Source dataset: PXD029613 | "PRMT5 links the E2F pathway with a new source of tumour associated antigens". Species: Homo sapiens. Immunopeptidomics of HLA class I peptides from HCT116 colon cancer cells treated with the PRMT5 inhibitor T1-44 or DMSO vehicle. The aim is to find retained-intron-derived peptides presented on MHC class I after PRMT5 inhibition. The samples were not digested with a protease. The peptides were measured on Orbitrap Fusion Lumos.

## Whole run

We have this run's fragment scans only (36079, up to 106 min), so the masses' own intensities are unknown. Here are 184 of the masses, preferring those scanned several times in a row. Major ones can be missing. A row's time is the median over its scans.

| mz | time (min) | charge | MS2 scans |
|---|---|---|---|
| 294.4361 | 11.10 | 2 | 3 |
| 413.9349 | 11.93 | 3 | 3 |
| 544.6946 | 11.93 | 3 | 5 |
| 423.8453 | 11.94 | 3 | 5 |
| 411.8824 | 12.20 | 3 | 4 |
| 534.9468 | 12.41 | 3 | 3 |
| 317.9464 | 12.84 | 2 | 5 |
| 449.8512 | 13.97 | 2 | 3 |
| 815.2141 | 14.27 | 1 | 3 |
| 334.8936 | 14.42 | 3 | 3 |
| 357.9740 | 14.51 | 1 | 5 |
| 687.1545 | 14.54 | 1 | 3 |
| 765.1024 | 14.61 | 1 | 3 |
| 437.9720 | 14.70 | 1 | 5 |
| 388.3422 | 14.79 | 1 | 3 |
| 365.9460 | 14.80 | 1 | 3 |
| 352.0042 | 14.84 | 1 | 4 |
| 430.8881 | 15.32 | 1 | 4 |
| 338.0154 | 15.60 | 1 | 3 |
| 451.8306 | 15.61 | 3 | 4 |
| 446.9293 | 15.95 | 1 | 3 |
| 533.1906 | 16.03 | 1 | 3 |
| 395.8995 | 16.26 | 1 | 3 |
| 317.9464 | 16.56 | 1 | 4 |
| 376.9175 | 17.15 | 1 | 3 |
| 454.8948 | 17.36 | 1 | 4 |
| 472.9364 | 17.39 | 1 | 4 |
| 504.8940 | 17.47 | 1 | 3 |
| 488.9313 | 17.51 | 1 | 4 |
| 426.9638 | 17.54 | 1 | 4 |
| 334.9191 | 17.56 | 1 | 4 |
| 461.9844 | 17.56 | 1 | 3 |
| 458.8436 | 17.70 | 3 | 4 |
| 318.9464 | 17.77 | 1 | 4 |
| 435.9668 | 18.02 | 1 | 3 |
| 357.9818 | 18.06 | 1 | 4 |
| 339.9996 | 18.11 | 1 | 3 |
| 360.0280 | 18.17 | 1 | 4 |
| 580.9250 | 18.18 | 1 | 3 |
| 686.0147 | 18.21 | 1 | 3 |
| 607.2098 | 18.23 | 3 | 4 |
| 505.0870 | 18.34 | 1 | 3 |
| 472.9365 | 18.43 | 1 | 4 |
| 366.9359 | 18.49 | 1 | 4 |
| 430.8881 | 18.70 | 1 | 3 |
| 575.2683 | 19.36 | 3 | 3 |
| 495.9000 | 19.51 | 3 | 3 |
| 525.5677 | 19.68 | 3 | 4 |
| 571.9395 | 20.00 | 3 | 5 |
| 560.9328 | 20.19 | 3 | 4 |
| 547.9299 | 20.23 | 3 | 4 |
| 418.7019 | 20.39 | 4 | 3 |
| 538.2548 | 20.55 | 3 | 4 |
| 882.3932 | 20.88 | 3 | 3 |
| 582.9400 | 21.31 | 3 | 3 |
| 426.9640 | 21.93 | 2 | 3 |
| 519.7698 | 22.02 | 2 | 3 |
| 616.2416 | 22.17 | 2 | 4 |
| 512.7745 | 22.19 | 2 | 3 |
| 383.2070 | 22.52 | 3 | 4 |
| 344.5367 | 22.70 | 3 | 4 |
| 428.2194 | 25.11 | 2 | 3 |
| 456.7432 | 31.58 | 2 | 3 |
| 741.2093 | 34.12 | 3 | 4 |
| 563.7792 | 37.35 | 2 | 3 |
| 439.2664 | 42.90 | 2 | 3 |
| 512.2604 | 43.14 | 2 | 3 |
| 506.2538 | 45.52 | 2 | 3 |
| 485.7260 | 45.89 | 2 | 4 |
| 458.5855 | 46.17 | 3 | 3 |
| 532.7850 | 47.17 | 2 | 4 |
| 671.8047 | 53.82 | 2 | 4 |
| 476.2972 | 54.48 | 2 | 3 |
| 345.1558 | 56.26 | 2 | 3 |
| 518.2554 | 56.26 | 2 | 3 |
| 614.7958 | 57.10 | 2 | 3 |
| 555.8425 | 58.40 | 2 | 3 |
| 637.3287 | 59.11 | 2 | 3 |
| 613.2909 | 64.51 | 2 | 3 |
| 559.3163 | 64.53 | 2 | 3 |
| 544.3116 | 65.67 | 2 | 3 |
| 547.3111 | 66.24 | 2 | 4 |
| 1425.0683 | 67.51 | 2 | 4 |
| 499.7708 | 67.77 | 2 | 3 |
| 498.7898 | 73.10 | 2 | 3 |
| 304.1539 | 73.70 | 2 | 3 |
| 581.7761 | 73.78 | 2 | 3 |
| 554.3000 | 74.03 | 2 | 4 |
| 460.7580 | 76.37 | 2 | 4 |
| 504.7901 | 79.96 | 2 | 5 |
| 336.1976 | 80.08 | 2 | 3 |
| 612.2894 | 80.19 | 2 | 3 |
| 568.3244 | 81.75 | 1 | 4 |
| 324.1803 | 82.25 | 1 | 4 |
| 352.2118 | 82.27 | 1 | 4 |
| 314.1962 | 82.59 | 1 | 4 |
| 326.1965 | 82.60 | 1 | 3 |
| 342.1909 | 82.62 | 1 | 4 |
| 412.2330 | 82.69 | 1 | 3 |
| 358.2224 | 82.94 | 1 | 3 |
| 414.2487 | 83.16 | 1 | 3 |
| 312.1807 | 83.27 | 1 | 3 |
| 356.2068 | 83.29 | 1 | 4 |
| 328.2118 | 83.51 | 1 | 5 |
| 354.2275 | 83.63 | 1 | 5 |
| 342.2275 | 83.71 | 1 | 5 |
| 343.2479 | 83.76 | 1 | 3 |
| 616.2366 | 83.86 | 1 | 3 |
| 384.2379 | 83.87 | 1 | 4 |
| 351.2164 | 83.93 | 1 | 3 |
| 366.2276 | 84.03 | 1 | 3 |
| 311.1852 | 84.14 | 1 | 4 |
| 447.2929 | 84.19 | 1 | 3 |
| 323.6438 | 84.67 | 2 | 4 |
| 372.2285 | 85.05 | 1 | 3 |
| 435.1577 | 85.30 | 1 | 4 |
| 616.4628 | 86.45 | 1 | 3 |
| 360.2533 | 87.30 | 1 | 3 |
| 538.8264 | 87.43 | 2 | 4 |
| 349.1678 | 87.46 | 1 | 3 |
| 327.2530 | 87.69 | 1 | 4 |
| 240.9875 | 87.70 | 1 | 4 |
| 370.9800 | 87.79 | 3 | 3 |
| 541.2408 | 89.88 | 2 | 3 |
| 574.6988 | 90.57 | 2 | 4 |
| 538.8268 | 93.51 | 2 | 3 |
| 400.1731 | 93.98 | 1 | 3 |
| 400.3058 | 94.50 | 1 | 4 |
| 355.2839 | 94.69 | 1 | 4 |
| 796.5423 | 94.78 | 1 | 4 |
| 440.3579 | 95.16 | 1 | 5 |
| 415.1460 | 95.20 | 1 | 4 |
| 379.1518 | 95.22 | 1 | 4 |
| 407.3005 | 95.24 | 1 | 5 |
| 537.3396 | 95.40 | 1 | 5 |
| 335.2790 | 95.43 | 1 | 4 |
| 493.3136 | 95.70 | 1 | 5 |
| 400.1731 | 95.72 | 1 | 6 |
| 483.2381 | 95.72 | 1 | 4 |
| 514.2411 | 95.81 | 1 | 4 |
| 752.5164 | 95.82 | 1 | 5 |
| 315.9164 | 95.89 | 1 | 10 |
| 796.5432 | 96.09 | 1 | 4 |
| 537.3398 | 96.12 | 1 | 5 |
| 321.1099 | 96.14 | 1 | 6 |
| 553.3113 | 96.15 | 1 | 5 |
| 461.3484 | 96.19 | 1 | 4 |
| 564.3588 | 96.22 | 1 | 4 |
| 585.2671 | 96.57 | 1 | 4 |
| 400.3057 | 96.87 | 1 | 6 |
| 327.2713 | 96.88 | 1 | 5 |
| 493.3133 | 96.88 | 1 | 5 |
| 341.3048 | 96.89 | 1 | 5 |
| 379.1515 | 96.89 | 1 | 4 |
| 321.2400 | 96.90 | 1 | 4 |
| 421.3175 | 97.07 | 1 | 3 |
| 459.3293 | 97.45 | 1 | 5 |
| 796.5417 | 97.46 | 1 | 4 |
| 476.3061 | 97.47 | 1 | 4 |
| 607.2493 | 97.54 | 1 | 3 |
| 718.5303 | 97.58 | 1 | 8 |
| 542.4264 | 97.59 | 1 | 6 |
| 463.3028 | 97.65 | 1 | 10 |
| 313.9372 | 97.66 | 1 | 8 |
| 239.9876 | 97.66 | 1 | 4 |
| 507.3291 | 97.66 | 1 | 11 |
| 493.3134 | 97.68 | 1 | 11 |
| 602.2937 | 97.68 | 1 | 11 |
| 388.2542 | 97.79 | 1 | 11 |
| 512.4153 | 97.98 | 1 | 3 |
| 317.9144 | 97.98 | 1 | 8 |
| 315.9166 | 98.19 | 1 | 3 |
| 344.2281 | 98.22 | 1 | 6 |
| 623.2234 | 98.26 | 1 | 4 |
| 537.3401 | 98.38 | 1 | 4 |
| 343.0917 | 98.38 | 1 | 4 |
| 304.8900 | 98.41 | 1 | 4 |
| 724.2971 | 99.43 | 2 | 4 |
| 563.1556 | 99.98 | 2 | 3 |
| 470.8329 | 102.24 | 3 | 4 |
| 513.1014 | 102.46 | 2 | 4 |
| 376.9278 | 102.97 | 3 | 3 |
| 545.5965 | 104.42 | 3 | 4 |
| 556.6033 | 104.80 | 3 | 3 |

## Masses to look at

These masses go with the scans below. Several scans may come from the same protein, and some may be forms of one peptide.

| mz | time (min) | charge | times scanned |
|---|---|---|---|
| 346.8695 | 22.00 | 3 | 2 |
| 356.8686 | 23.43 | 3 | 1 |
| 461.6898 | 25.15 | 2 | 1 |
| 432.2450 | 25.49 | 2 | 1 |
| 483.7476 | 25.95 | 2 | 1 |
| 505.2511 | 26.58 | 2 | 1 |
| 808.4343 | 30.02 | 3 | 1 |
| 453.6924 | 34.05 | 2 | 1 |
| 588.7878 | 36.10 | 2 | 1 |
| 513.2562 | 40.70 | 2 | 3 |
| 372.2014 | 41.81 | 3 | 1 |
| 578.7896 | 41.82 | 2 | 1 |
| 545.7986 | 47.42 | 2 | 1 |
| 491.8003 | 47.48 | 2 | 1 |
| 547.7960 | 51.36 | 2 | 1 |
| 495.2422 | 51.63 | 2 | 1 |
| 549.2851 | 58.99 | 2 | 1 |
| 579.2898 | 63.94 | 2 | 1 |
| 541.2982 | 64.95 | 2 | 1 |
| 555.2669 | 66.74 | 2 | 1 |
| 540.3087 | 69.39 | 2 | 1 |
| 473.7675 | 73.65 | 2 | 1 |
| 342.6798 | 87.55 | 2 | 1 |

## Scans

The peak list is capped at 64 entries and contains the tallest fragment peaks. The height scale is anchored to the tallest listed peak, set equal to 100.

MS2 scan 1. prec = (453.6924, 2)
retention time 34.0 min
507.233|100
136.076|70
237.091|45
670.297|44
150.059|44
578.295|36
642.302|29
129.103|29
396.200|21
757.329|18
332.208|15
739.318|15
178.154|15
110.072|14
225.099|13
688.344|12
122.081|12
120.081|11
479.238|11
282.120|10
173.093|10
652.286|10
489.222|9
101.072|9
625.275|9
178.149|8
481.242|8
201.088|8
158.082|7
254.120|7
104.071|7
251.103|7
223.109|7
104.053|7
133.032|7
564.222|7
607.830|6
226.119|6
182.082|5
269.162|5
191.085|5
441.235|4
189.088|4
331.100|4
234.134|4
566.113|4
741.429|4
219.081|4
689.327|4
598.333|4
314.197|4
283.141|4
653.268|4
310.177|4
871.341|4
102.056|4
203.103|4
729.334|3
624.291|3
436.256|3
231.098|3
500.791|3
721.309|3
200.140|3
Peak assignments: imm Q = 101.07, imm M = 104.05, imm H = 110.07, imm Y = 136.08, y1 = 150.06, y2-18 = 219.08, int YS-28 = 223.11, b2 = 225.10, int PQ = 226.12, y2 = 237.09, int YS = 251.10, b5^2 = 254.12, b3 = 282.12, int GPQ = 283.14, a5 = 479.24, b5-18 = 489.22, b5 = 507.23, a6 = 642.30, b6-18 = 652.29, b6-17 = 653.27, b6 = 670.30, a7 = 729.33, b7-18 = 739.32, b7 = 757.33
Top hit: HSGPQYSM
Match confidence: 99%

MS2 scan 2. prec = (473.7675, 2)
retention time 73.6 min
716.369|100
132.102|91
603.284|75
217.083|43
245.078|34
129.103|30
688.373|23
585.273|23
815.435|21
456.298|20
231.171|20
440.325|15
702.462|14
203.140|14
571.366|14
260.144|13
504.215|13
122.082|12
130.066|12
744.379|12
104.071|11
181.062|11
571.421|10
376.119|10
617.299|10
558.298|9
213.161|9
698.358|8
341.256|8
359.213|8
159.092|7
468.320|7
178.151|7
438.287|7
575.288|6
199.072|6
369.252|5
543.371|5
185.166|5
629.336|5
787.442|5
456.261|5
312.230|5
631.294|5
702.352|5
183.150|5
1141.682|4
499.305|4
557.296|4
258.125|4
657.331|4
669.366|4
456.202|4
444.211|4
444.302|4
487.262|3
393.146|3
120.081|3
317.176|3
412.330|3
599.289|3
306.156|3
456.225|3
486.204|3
Peak assignments: y1 = 132.10, y2-18 = 213.16, a2 = 217.08, y2 = 231.17, b2 = 245.08, int MK = 260.14, int VLV = 312.23, int KVL = 341.26, int MKV = 359.21, b3 = 376.12, int KVLV = 440.33, b4-18 = 486.20, b4 = 504.22, y5 = 571.42, a5 = 575.29, b5-18 = 585.27, b5 = 603.28, a6 = 688.37, b6-18 = 698.36, y6 = 702.46, b6 = 716.37, a7 = 787.44, b7 = 815.44
Top hit: DEMKVLVL
Match confidence: 99%

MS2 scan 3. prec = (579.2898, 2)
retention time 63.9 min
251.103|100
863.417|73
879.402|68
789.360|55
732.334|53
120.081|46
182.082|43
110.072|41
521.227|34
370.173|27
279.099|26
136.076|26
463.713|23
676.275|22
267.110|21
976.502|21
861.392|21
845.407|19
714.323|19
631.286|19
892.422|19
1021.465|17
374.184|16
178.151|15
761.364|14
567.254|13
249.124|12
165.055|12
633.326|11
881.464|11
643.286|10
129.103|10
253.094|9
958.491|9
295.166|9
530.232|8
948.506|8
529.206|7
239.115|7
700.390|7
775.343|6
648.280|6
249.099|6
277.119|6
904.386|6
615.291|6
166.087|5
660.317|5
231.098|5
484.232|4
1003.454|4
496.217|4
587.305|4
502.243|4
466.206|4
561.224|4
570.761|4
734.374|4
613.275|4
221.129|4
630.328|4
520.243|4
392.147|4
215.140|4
Peak assignments: imm F = 120.08, imm Y = 136.08, y1 = 182.08, a2 = 249.12, b2 = 277.12, y2 = 295.17, b3 = 392.15, b4 = 520.24, b5 = 633.33, b6 = 734.37, b7-18 = 845.41, b7 = 863.42, y7 = 881.46, a8 = 948.51, b8-18 = 958.49, b8 = 976.50
Top hit: FEDKLTEIY
Match confidence: 99%
Apparently also in the isolation window: HEFDFIHDV (2+, m/z 579.77): b2 = 267.11, y3 = 370.17, b4 = 529.21, y5 = 630.33, b5 = 676.28, b6 = 789.36, y7 = 892.42, y8 = 1021.47

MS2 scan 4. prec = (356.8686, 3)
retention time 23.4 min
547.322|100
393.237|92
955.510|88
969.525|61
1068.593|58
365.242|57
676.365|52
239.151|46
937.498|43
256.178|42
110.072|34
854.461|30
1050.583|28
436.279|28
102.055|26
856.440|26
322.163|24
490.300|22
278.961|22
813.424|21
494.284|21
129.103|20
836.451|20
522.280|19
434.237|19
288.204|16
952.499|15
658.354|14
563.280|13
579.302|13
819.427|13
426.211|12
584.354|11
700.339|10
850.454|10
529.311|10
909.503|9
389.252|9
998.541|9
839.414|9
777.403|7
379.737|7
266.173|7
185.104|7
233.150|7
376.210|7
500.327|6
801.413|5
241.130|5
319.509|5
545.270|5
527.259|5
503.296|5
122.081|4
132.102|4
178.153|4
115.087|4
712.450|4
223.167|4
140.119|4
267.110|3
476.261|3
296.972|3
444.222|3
Peak assignments: imm E = 102.06, imm H = 110.07, y1 = 132.10, y2 = 233.15, b2-17 = 239.15, b2 = 256.18, int HE = 267.11, a3 = 365.24, b3-17 = 376.21, y3 = 389.25, b3 = 393.24, int EGTR = 444.22, y8-18^2 = 476.26, y4 = 490.30, a4 = 494.28, b4 = 522.28, y5-18 = 529.31, y5 = 547.32, b5 = 579.30, y6-18 = 658.35, y6 = 676.37, y7 = 813.42, b7-17 = 819.43, b7 = 836.45, a8 = 909.50, b8 = 937.50, y8-17 = 952.50, y8 = 969.53, p = 1068.59
Top hit: VRHEGTRTL
Match confidence: 99%

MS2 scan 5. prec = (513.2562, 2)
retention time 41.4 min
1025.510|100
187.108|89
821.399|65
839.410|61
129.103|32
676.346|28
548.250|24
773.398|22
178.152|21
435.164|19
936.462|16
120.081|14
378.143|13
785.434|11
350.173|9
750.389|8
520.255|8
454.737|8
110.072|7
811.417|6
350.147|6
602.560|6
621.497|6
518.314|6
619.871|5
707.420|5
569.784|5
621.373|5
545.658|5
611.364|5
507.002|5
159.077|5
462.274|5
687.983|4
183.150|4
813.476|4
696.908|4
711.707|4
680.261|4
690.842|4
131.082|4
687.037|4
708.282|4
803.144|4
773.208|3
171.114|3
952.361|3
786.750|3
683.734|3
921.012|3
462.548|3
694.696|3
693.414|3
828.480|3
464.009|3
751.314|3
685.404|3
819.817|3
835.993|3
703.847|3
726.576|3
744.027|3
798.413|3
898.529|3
Peak assignments: imm H = 110.07, int GL = 171.11, y2 = 187.11, a3 = 350.15, y3 = 350.17, b3 = 378.14, b4 = 435.16, int GLKY = 462.27, a5 = 520.26, b5 = 548.25, b6 = 676.35, y7 = 785.43, a7 = 811.42, b7-18 = 821.40, b7 = 839.41, b8 = 936.46, p = 1025.51
Top hit: [Gln->pyro-Glu]-QEHGLKYPA
Match confidence: 99%

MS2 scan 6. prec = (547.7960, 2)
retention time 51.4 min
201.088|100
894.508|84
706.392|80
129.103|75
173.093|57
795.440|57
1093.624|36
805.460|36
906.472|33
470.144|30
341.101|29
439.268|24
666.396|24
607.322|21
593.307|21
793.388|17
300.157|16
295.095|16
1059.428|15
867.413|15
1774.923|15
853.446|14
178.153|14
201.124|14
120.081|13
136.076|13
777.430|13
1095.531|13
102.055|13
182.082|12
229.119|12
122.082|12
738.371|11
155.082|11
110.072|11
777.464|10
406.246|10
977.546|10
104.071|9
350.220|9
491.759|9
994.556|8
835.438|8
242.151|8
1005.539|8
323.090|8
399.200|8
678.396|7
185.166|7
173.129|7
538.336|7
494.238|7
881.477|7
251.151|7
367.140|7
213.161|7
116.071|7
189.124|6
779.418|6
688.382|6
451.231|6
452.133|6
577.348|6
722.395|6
Peak assignments: imm E = 102.06, imm H = 110.07, a2 = 173.09, y2 = 189.12, b2 = 201.09, b3 = 300.16, int VHL = 350.22, y4 = 439.27, int EQVH = 494.24, y5 = 538.34, y6 = 666.40, y7-18 = 777.43, b7 = 793.39, y7 = 795.44, y8 = 894.51, b8 = 906.47, a9 = 977.55, b9 = 1005.54
Top hit: AEVEQVHLVA
Match confidence: 99%

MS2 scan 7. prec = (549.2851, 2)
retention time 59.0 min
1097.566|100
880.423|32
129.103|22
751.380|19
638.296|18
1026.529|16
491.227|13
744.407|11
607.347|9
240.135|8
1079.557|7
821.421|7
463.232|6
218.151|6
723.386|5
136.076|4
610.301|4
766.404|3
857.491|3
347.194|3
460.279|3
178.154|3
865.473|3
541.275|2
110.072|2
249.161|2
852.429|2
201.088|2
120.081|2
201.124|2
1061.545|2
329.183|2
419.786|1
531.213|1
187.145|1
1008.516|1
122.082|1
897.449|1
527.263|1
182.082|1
Peak assignments: imm H = 110.07, imm F = 120.08, y2-17 = 201.12, y2 = 218.15, y3-18 = 329.18, y3 = 347.19, y4 = 460.28, a4 = 463.23, b4 = 491.23, int ELHF = 527.26, y5 = 607.35, a5 = 610.30, b5 = 638.30, a6 = 723.39, y6 = 744.41, b6 = 751.38, a7 = 852.43, y7 = 857.49, b7 = 880.42, b8 = 1008.52, p = 1097.57
Top hit: [Gln->pyro-Glu]-QELHFIEKA
Match confidence: 99%

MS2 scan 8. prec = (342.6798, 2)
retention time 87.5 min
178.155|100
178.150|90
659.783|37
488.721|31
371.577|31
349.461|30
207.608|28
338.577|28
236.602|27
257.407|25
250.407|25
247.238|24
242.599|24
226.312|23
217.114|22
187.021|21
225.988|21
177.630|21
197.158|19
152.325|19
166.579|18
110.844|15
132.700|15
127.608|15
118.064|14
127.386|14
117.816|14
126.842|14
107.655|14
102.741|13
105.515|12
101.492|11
Peak assignments: no assignments
Top hit: unassigned

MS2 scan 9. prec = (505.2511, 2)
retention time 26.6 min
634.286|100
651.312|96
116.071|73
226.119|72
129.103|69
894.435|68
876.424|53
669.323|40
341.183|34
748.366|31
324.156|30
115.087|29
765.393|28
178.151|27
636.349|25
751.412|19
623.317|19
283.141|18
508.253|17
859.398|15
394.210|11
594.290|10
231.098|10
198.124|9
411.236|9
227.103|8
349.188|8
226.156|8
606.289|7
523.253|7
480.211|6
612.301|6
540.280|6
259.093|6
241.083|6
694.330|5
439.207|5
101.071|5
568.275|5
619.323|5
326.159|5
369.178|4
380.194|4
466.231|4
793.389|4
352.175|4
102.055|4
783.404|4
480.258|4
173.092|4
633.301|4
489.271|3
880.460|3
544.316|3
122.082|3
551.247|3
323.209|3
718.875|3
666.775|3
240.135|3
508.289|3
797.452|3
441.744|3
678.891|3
Peak assignments: imm Q = 101.07, a1 = 102.06, y1 = 116.07, y2-18 = 226.12, int KP = 226.16, y2-17 = 227.10, a2 = 231.10, b2-18 = 241.08, b2 = 259.09, int PGQ = 283.14, y3-17 = 324.16, b6-18^2 = 326.16, y3 = 341.18, b3-18 = 369.18, int PGQP = 380.19, int KPGQ = 411.24, b8-17^2 = 439.21, b4-18 = 466.23, int PGQPQ = 508.25, b5-18 = 523.25, y6-17 = 606.29, y6 = 623.32, b6-18 = 651.31, b6 = 669.32, b7-18 = 748.37, y7 = 751.41, b8-18 = 876.42, y8 = 880.46, b8 = 894.44
Top hit: EEKPGQPQP
Match confidence: 95%

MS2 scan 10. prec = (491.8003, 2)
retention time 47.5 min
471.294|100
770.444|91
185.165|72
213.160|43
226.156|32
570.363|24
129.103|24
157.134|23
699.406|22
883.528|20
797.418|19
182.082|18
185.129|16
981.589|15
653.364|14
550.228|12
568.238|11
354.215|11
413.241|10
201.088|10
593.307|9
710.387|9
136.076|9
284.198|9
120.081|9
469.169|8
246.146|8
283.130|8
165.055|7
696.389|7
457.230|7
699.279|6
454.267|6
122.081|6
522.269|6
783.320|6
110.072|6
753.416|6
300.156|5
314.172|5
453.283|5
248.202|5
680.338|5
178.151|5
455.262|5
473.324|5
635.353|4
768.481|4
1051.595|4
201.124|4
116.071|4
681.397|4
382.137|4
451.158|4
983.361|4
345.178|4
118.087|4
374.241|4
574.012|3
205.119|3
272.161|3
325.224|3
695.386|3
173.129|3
Peak assignments: y1 = 118.09, int LA-28 = 157.13, int LA = 185.13, a2 = 185.17, int AE = 201.09, b2 = 213.16, int PK = 226.16, y2 = 246.15, b3 = 284.20, int AEV = 300.16, int LAE = 314.17, int VPK = 325.22, int PKQ = 354.22, y3 = 374.24, b4 = 413.24, y4-18 = 453.28, y4-17 = 454.27, y4 = 471.29, y5 = 570.36, y6-18 = 681.40, y6 = 699.41, y7-17 = 753.42, y7 = 770.44, y8 = 883.53
Top hit: VLAEVPKQV
Match confidence: 99%

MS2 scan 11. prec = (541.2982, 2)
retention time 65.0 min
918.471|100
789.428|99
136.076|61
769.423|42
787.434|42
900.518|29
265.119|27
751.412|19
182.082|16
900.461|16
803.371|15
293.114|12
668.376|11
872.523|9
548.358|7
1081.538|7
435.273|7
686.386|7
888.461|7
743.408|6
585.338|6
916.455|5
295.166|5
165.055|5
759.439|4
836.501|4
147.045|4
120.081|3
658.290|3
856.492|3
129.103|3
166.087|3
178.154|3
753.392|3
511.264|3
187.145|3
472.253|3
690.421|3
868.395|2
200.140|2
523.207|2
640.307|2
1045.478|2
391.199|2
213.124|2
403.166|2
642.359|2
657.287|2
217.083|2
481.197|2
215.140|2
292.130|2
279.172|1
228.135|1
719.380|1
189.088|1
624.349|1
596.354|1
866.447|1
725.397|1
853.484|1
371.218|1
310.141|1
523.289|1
Peak assignments: imm Y = 136.08, y1 = 182.08, y2 = 295.17, b6-18 = 668.38, b6 = 686.39, a7 = 759.44, b7-18 = 769.42, b7 = 787.43, a8 = 872.52, b8 = 900.52
Top hit: KSIDNKTLY
Match confidence: 90%
Not ruled out: RLDSLTTLY (5%)
More than one peptide fits the precursor and some of the fragments.

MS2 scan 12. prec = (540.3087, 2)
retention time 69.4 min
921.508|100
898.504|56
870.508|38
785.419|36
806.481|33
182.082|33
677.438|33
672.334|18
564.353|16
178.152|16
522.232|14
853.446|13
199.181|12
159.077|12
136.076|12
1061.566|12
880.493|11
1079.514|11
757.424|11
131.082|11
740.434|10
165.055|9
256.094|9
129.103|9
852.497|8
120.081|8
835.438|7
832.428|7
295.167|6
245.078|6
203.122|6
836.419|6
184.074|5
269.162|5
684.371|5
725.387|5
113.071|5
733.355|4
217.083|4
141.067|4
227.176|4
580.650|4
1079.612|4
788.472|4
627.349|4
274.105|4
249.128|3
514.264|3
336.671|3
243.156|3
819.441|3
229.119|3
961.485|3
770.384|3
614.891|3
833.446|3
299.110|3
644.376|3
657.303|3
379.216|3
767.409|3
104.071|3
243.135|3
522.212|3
Peak assignments: a2 = 199.18, b2 = 227.18, y2 = 269.16, y6 = 725.39, y7-18 = 835.44, y7-17 = 836.42, y7 = 853.45, p = 1079.61
Top hit: LLQEDLVHI
Match confidence: 45%
Apparently also in the isolation window: GTDELRLLY (2+, m/z 540.29): b2 = 159.08, y1 = 182.08, b3 = 274.11, y2 = 295.17, y4 = 564.35, b6 = 672.33, y5 = 677.44, b7 = 785.42, y6 = 806.48, b8 = 898.50, y7 = 921.51

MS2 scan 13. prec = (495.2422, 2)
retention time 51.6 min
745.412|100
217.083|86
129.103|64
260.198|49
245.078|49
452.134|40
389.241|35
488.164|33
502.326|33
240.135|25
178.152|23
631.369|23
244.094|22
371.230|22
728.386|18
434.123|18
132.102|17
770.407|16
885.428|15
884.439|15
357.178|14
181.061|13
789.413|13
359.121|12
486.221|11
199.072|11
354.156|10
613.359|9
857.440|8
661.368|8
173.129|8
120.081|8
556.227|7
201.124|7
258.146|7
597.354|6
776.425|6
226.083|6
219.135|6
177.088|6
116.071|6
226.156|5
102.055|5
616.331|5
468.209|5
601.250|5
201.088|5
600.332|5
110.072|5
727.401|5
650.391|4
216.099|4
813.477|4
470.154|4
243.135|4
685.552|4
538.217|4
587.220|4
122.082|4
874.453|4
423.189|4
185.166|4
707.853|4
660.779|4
Peak assignments: imm E = 102.06, y1 = 132.10, int EN-28 = 216.10, a2 = 217.08, int EN-18 = 226.08, int EK-18 = 240.14, int EI = 243.14, int EN = 244.09, b2 = 245.08, int EK = 258.15, y2 = 260.20, int NEI = 357.18, b3 = 359.12, y3-18 = 371.23, y3 = 389.24, b4-18 = 470.15, int ENEI = 486.22, b4 = 488.16, y4 = 502.33, b5 = 601.25, y5-18 = 613.36, y5 = 631.37, y6-18 = 727.40, y6-17 = 728.39, y6 = 745.41, y7 = 874.45
Top hit: DENEIEKL
Match confidence: 99%

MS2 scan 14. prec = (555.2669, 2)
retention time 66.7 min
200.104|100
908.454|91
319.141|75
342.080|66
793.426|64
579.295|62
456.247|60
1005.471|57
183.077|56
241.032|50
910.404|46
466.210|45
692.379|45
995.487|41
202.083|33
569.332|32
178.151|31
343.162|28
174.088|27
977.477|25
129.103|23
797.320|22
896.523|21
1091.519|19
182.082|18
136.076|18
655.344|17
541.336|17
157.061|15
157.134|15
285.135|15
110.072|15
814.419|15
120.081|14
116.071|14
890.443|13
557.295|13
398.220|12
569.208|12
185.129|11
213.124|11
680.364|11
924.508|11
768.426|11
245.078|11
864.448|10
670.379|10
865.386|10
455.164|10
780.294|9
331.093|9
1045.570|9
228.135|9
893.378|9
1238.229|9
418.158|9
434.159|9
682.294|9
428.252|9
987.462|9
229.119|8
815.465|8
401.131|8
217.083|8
Peak assignments: imm H = 110.07, imm F = 120.08, imm Y = 136.08, a2 = 174.09, y1 = 182.08, b2 = 202.08, y2 = 319.14, int LFH = 398.22, b4-17 = 401.13, b4 = 418.16, y3 = 466.21, y4 = 579.30, y5 = 692.38, y6 = 793.43, y7-18 = 890.44, y7 = 908.45, y8-18 = 977.48, y8 = 995.49
Top hit: NSDTLLFHY
Match confidence: 99%

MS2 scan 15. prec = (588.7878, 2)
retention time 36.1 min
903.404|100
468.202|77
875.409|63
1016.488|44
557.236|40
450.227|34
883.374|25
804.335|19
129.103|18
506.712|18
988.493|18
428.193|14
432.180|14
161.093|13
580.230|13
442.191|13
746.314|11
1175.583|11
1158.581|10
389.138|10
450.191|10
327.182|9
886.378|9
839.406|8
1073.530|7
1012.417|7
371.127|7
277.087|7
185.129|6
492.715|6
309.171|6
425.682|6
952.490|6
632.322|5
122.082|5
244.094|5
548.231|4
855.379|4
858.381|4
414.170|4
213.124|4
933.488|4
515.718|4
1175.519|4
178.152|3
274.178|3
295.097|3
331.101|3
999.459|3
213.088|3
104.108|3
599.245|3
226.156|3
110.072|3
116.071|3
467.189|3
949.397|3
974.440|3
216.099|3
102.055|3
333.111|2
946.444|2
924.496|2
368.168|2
Peak assignments: imm E = 102.06, y2 = 161.09, a2 = 216.10, b2 = 244.09, y3 = 274.18, b7 = 804.34, b8-64 = 839.41, a8 = 875.41, b8-17 = 886.38, b8 = 903.40, y9 = 933.49, b9-64 = 952.49, a9 = 988.49, b9-17 = 999.46, b9 = 1016.49
Top hit: NEAREM[Oxidation]GVIAA
Match confidence: 90%

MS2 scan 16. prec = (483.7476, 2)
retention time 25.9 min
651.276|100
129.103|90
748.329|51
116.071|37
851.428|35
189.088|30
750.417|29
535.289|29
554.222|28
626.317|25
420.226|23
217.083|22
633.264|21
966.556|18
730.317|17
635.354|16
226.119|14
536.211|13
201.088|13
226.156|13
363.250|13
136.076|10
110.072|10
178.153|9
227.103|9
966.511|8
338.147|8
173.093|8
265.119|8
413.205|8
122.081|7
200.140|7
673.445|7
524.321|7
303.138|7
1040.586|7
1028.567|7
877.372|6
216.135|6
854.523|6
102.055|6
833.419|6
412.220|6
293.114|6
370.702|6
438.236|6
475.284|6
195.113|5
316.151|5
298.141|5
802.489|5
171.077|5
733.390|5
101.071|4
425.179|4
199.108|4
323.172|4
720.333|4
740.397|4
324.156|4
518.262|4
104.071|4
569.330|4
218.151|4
Peak assignments: imm Q = 101.07, imm E = 102.06, y1 = 116.07, a2 = 189.09, b2 = 217.08, y2-18 = 226.12, y2-17 = 227.10, y3-18 = 323.17, y3-17 = 324.16, y4-18 = 420.23, y4 = 438.24, y5-17 = 518.26, y5 = 535.29, b6 = 626.32, y7-17 = 733.39, y7 = 750.42, b8-18 = 833.42, b8 = 851.43
Top hit: SESKPPPQP
Match confidence: 99%
Apparently also in the isolation window: AEHSEPPQA (2+, m/z 483.22): b2 = 201.09, b3 = 338.15, y4 = 412.22, b4 = 425.18, b5 = 554.22, b6 = 651.28, b7 = 748.33

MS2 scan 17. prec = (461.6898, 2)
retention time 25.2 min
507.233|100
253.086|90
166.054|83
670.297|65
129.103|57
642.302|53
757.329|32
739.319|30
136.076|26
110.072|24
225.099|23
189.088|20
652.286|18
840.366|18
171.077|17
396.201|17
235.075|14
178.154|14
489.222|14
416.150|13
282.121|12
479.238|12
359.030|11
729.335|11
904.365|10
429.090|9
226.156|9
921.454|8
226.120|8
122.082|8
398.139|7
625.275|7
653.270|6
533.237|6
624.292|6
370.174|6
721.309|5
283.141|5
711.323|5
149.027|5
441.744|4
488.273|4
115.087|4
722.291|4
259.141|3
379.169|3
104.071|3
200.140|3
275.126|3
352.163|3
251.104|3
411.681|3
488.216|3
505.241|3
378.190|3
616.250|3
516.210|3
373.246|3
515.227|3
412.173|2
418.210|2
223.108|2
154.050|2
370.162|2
Compared with scan 1, the neutral mass is about 15.99 Da heavier. Recurring here: scan 1's b2, b3, b5, b6 and b7. Moved by the same mass: scan 1's y1 to 166.05, y2 to 253.09.
Peak assignments: imm H = 110.07, imm Y = 136.08, y1 = 166.05, y2-64 = 189.09, int YS-28 = 223.11, b2 = 225.10, int PQ = 226.12, y2-18 = 235.08, int YS = 251.10, y2 = 253.09, b3 = 282.12, int GPQ = 283.14, b7-18^2 = 370.16, int SGPQ = 370.17, b4 = 379.17, y3-18 = 398.14, y3 = 416.15, a5 = 479.24, b5-18 = 489.22, b5 = 507.23, a6 = 642.30, b6-18 = 652.29, b6-17 = 653.27, b6 = 670.30, a7 = 729.34, b7-18 = 739.32, b7 = 757.33
Top hit: HSGPQYSM[Oxidation]
Match confidence: 99%

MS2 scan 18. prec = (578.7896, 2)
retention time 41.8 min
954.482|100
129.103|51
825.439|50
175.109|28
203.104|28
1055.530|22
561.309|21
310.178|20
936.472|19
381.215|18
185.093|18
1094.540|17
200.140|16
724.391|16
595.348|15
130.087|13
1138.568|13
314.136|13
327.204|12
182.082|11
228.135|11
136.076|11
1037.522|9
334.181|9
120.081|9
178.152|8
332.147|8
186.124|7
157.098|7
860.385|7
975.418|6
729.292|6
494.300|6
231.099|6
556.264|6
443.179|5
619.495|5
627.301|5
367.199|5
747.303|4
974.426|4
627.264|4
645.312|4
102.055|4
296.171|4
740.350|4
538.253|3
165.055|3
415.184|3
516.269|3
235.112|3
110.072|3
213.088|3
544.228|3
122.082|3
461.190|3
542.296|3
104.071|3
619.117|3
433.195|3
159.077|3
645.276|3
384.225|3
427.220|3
Peak assignments: imm E = 102.06, imm Y = 136.08, a2 = 175.11, y1 = 182.08, b2-18 = 185.09, int AK = 200.14, b2 = 203.10, int TE-18 = 213.09, int TE = 231.10, y2 = 310.18, b3-18 = 314.14, b3 = 332.15, y3 = 381.22, b4-18 = 415.18, b4 = 433.20, int TETE = 461.19, y4 = 494.30, b5-18 = 544.23, y5 = 595.35, b6-18 = 645.28, y6 = 724.39, y7 = 825.44, y8-18 = 936.47, y8 = 954.48, y9-18 = 1037.52, y9 = 1055.53
Top hit: TTETETIAKY
Match confidence: 99%

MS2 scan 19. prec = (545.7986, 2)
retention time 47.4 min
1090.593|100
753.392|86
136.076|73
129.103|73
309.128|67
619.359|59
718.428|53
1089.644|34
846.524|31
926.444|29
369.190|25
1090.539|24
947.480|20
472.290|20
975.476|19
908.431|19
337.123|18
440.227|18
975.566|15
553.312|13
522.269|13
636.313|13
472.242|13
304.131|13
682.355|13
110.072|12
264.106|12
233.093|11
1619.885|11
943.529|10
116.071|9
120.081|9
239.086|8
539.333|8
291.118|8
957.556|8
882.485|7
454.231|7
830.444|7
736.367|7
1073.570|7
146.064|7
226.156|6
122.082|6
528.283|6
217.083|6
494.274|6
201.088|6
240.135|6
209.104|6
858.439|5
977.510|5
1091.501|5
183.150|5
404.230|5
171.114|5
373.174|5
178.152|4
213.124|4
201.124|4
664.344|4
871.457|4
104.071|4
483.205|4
Peak assignments: imm F = 120.08, y2-18 = 201.12, a2 = 217.08, b3 = 373.17, b4-18 = 454.23, b4 = 472.24, y4 = 472.29, y5 = 619.36, y6 = 718.43, y7 = 846.52, y8-18 = 957.56, y8 = 975.57, p = 1090.59
Top hit: DEKVFPRSI
Match confidence: 99%

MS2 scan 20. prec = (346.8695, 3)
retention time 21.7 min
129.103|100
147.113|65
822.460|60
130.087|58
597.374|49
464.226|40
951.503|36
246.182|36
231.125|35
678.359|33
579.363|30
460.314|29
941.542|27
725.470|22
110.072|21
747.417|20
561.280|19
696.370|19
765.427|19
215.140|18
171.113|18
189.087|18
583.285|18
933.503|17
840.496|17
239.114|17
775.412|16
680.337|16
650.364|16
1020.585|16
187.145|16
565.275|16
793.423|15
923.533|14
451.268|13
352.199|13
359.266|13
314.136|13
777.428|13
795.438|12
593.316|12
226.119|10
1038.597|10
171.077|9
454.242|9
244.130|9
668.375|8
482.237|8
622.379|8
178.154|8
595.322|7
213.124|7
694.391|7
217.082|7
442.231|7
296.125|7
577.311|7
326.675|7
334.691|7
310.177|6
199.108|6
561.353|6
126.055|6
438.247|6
Peak assignments: imm H = 110.07, y1-18 = 129.10, y1-17 = 130.09, y1 = 147.11, a2 = 171.11, int TL-28 = 187.15, b2 = 199.11, int TL = 215.14, int HT = 239.11, int DK = 244.13, y2 = 246.18, b3-18 = 296.13, b3 = 314.14, int HTL = 352.20, y3 = 359.27, b4 = 442.23, int HTLV = 451.27, y4 = 460.31, int TDKH = 482.24, b5-18 = 561.28, y5-18 = 579.36, y5 = 597.37, b6 = 680.34, y6 = 725.47, a7 = 765.43, b7-18 = 775.41, b7 = 793.42, y7 = 840.50, y8-18 = 923.53, y8 = 941.54, p = 1038.60
Top hit: PTDKHTLVK
Match confidence: 99%
Apparently also in the isolation window: SEAERRPPP (3+, m/z 346.85): y2 = 213.12, b2 = 217.08, y3 = 310.18, y5 = 622.38, y7 = 822.46, y8 = 951.50

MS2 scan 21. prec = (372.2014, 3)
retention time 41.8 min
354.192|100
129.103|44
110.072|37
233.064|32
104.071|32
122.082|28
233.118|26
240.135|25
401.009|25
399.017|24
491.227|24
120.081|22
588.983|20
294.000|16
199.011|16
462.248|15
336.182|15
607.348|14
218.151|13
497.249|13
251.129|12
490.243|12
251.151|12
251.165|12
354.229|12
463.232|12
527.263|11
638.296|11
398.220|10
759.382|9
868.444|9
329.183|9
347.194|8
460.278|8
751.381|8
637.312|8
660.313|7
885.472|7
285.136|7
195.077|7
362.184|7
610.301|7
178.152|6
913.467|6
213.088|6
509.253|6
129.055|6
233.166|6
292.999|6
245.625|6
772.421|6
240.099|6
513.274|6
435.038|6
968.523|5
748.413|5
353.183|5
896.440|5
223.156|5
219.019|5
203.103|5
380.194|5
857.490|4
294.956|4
Relative to scan 7, this peptide measures about 17.03 Da heavier. Recurring here: that scan's y2, y3, y4, y5 and y7.
Peak assignments: imm H = 110.07, imm F = 120.08, y2 = 218.15, b2-18 = 240.10, b4-18^2 = 245.63, y3-18 = 329.18, y3 = 347.19, b3-18 = 353.18, int ELH-18 = 362.18, int ELH = 380.19, int LHF = 398.22, y4 = 460.28, b4-18 = 490.24, b4-17 = 491.23, b8^2 = 513.27, int ELHF = 527.26, y5 = 607.35, b5-18 = 637.31, b5-17 = 638.30, b6-17 = 751.38, y7 = 857.49, y8-18 = 968.52
Top hit: QELHFIEKA
Match confidence: 99%

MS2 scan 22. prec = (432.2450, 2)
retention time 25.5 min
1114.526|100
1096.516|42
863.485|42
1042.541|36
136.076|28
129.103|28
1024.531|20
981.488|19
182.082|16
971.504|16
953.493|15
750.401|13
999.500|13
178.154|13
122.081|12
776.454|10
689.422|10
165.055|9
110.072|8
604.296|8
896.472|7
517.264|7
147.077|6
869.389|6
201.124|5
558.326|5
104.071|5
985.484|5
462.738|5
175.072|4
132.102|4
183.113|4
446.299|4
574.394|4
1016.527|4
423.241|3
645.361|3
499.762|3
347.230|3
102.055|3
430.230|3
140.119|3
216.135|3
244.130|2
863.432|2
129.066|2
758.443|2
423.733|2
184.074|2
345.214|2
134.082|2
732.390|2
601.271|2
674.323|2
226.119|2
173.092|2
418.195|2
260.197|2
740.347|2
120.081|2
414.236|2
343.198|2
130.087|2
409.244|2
Peak assignments: y1 = 132.10, a2 = 147.08, b2 = 175.07, y2 = 260.20, y6^2 = 345.21, y3 = 347.23, b4 = 418.20, p-18^2 = 423.24, p-17^2 = 423.73, y4 = 446.30, b5 = 517.26, y5 = 574.39, b6 = 604.30, y6 = 689.42, b7 = 732.39, y7-18 = 758.44, y7 = 776.45, p = 863.49
Top hit: SSDKVSKL
Match confidence: 90%

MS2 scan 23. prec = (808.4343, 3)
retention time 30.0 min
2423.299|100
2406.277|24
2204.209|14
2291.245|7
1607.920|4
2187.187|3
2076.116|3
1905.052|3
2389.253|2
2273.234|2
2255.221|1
Peak assignments: b13 = 1607.92, b16 = 1905.05, b18 = 2076.12, b19-17 = 2187.19, b19 = 2204.21, b20-18 = 2273.23, b20 = 2291.25, p = 2423.30
Top hit: IQRTPKIQVYSRHPAENGKSN
Match confidence: 75%

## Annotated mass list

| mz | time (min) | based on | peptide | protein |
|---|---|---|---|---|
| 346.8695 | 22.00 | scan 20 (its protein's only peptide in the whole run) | PTDKHTLVK | ATP2B3 (or a close relative) (rests on one peptide) |
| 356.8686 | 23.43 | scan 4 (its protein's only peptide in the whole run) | VRHEGTRTL | SLC25A39 (rests on one peptide) |
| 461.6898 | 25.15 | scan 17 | HSGPQYSM[Oxidation] | TRIM33 |
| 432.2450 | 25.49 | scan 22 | SSDKVSKL | HOOK3 |
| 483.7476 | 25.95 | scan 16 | SESKPPPQP | PLEKHA7 |
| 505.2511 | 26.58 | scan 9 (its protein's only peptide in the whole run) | EEKPGQPQP | NUFIP2 (rests on one peptide) |
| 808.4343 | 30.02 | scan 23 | IQRTPKIQVYSRHPAENGKSN (uncertain) | B2M, if the peptide is right |
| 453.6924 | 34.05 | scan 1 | HSGPQYSM | TRIM33 |
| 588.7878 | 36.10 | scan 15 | NEAREM[Oxidation]GVIAA | CSDE1 |
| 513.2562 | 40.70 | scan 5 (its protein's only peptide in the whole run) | [Gln->pyro-Glu]-QEHGLKYPA | MRPL20 (rests on one peptide) |
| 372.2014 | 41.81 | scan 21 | QELHFIEKA | ATP13A1 |
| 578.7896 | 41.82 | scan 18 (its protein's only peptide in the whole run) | TTETETIAKY | VPS26A (rests on one peptide) |
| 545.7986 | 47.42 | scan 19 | DEKVFPRSI | ATP13A1 |
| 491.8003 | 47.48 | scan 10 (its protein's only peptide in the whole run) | VLAEVPKQV | CPNE7 (rests on one peptide) |
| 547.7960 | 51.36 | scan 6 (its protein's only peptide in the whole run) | AEVEQVHLVA | Putative uncharacterized protein FLJ31958 (Q96MT0) (rests on one peptide) |
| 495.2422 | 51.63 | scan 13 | DENEIEKL | SMC1A |
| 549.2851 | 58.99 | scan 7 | [Gln->pyro-Glu]-QELHFIEKA | ATP13A1 |
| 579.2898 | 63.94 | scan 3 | FEDKLTEIY | TRIM33 |
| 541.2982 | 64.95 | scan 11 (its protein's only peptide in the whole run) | KSIDNKTLY | PABPC4L (rests on one peptide) |
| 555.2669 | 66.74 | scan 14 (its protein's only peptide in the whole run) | NSDTLLFHY | CELSR2 (rests on one peptide) |
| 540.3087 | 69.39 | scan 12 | LLQEDLVHI (only a guess) | PLEKHA7, if the peptide is right |
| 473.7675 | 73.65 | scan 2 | DEMKVLVL | SPTBN1 |
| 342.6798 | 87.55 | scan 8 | unlabelled | - |

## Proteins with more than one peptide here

- Scans 1, 3 and 17: 2 peptides of E3 ubiquitin-protein ligase TRIM33 (TRIM33, Q9UPN9). These scans cover residues 605-612 and 1073-1081 of its 1127 residues.
- Scans 7, 19 and 21: 2 peptides of Endoplasmic reticulum transmembrane helix translocase (ATP13A1, Q9HD20). These scans cover residues 605-613 and 759-767 of its 1204 residues.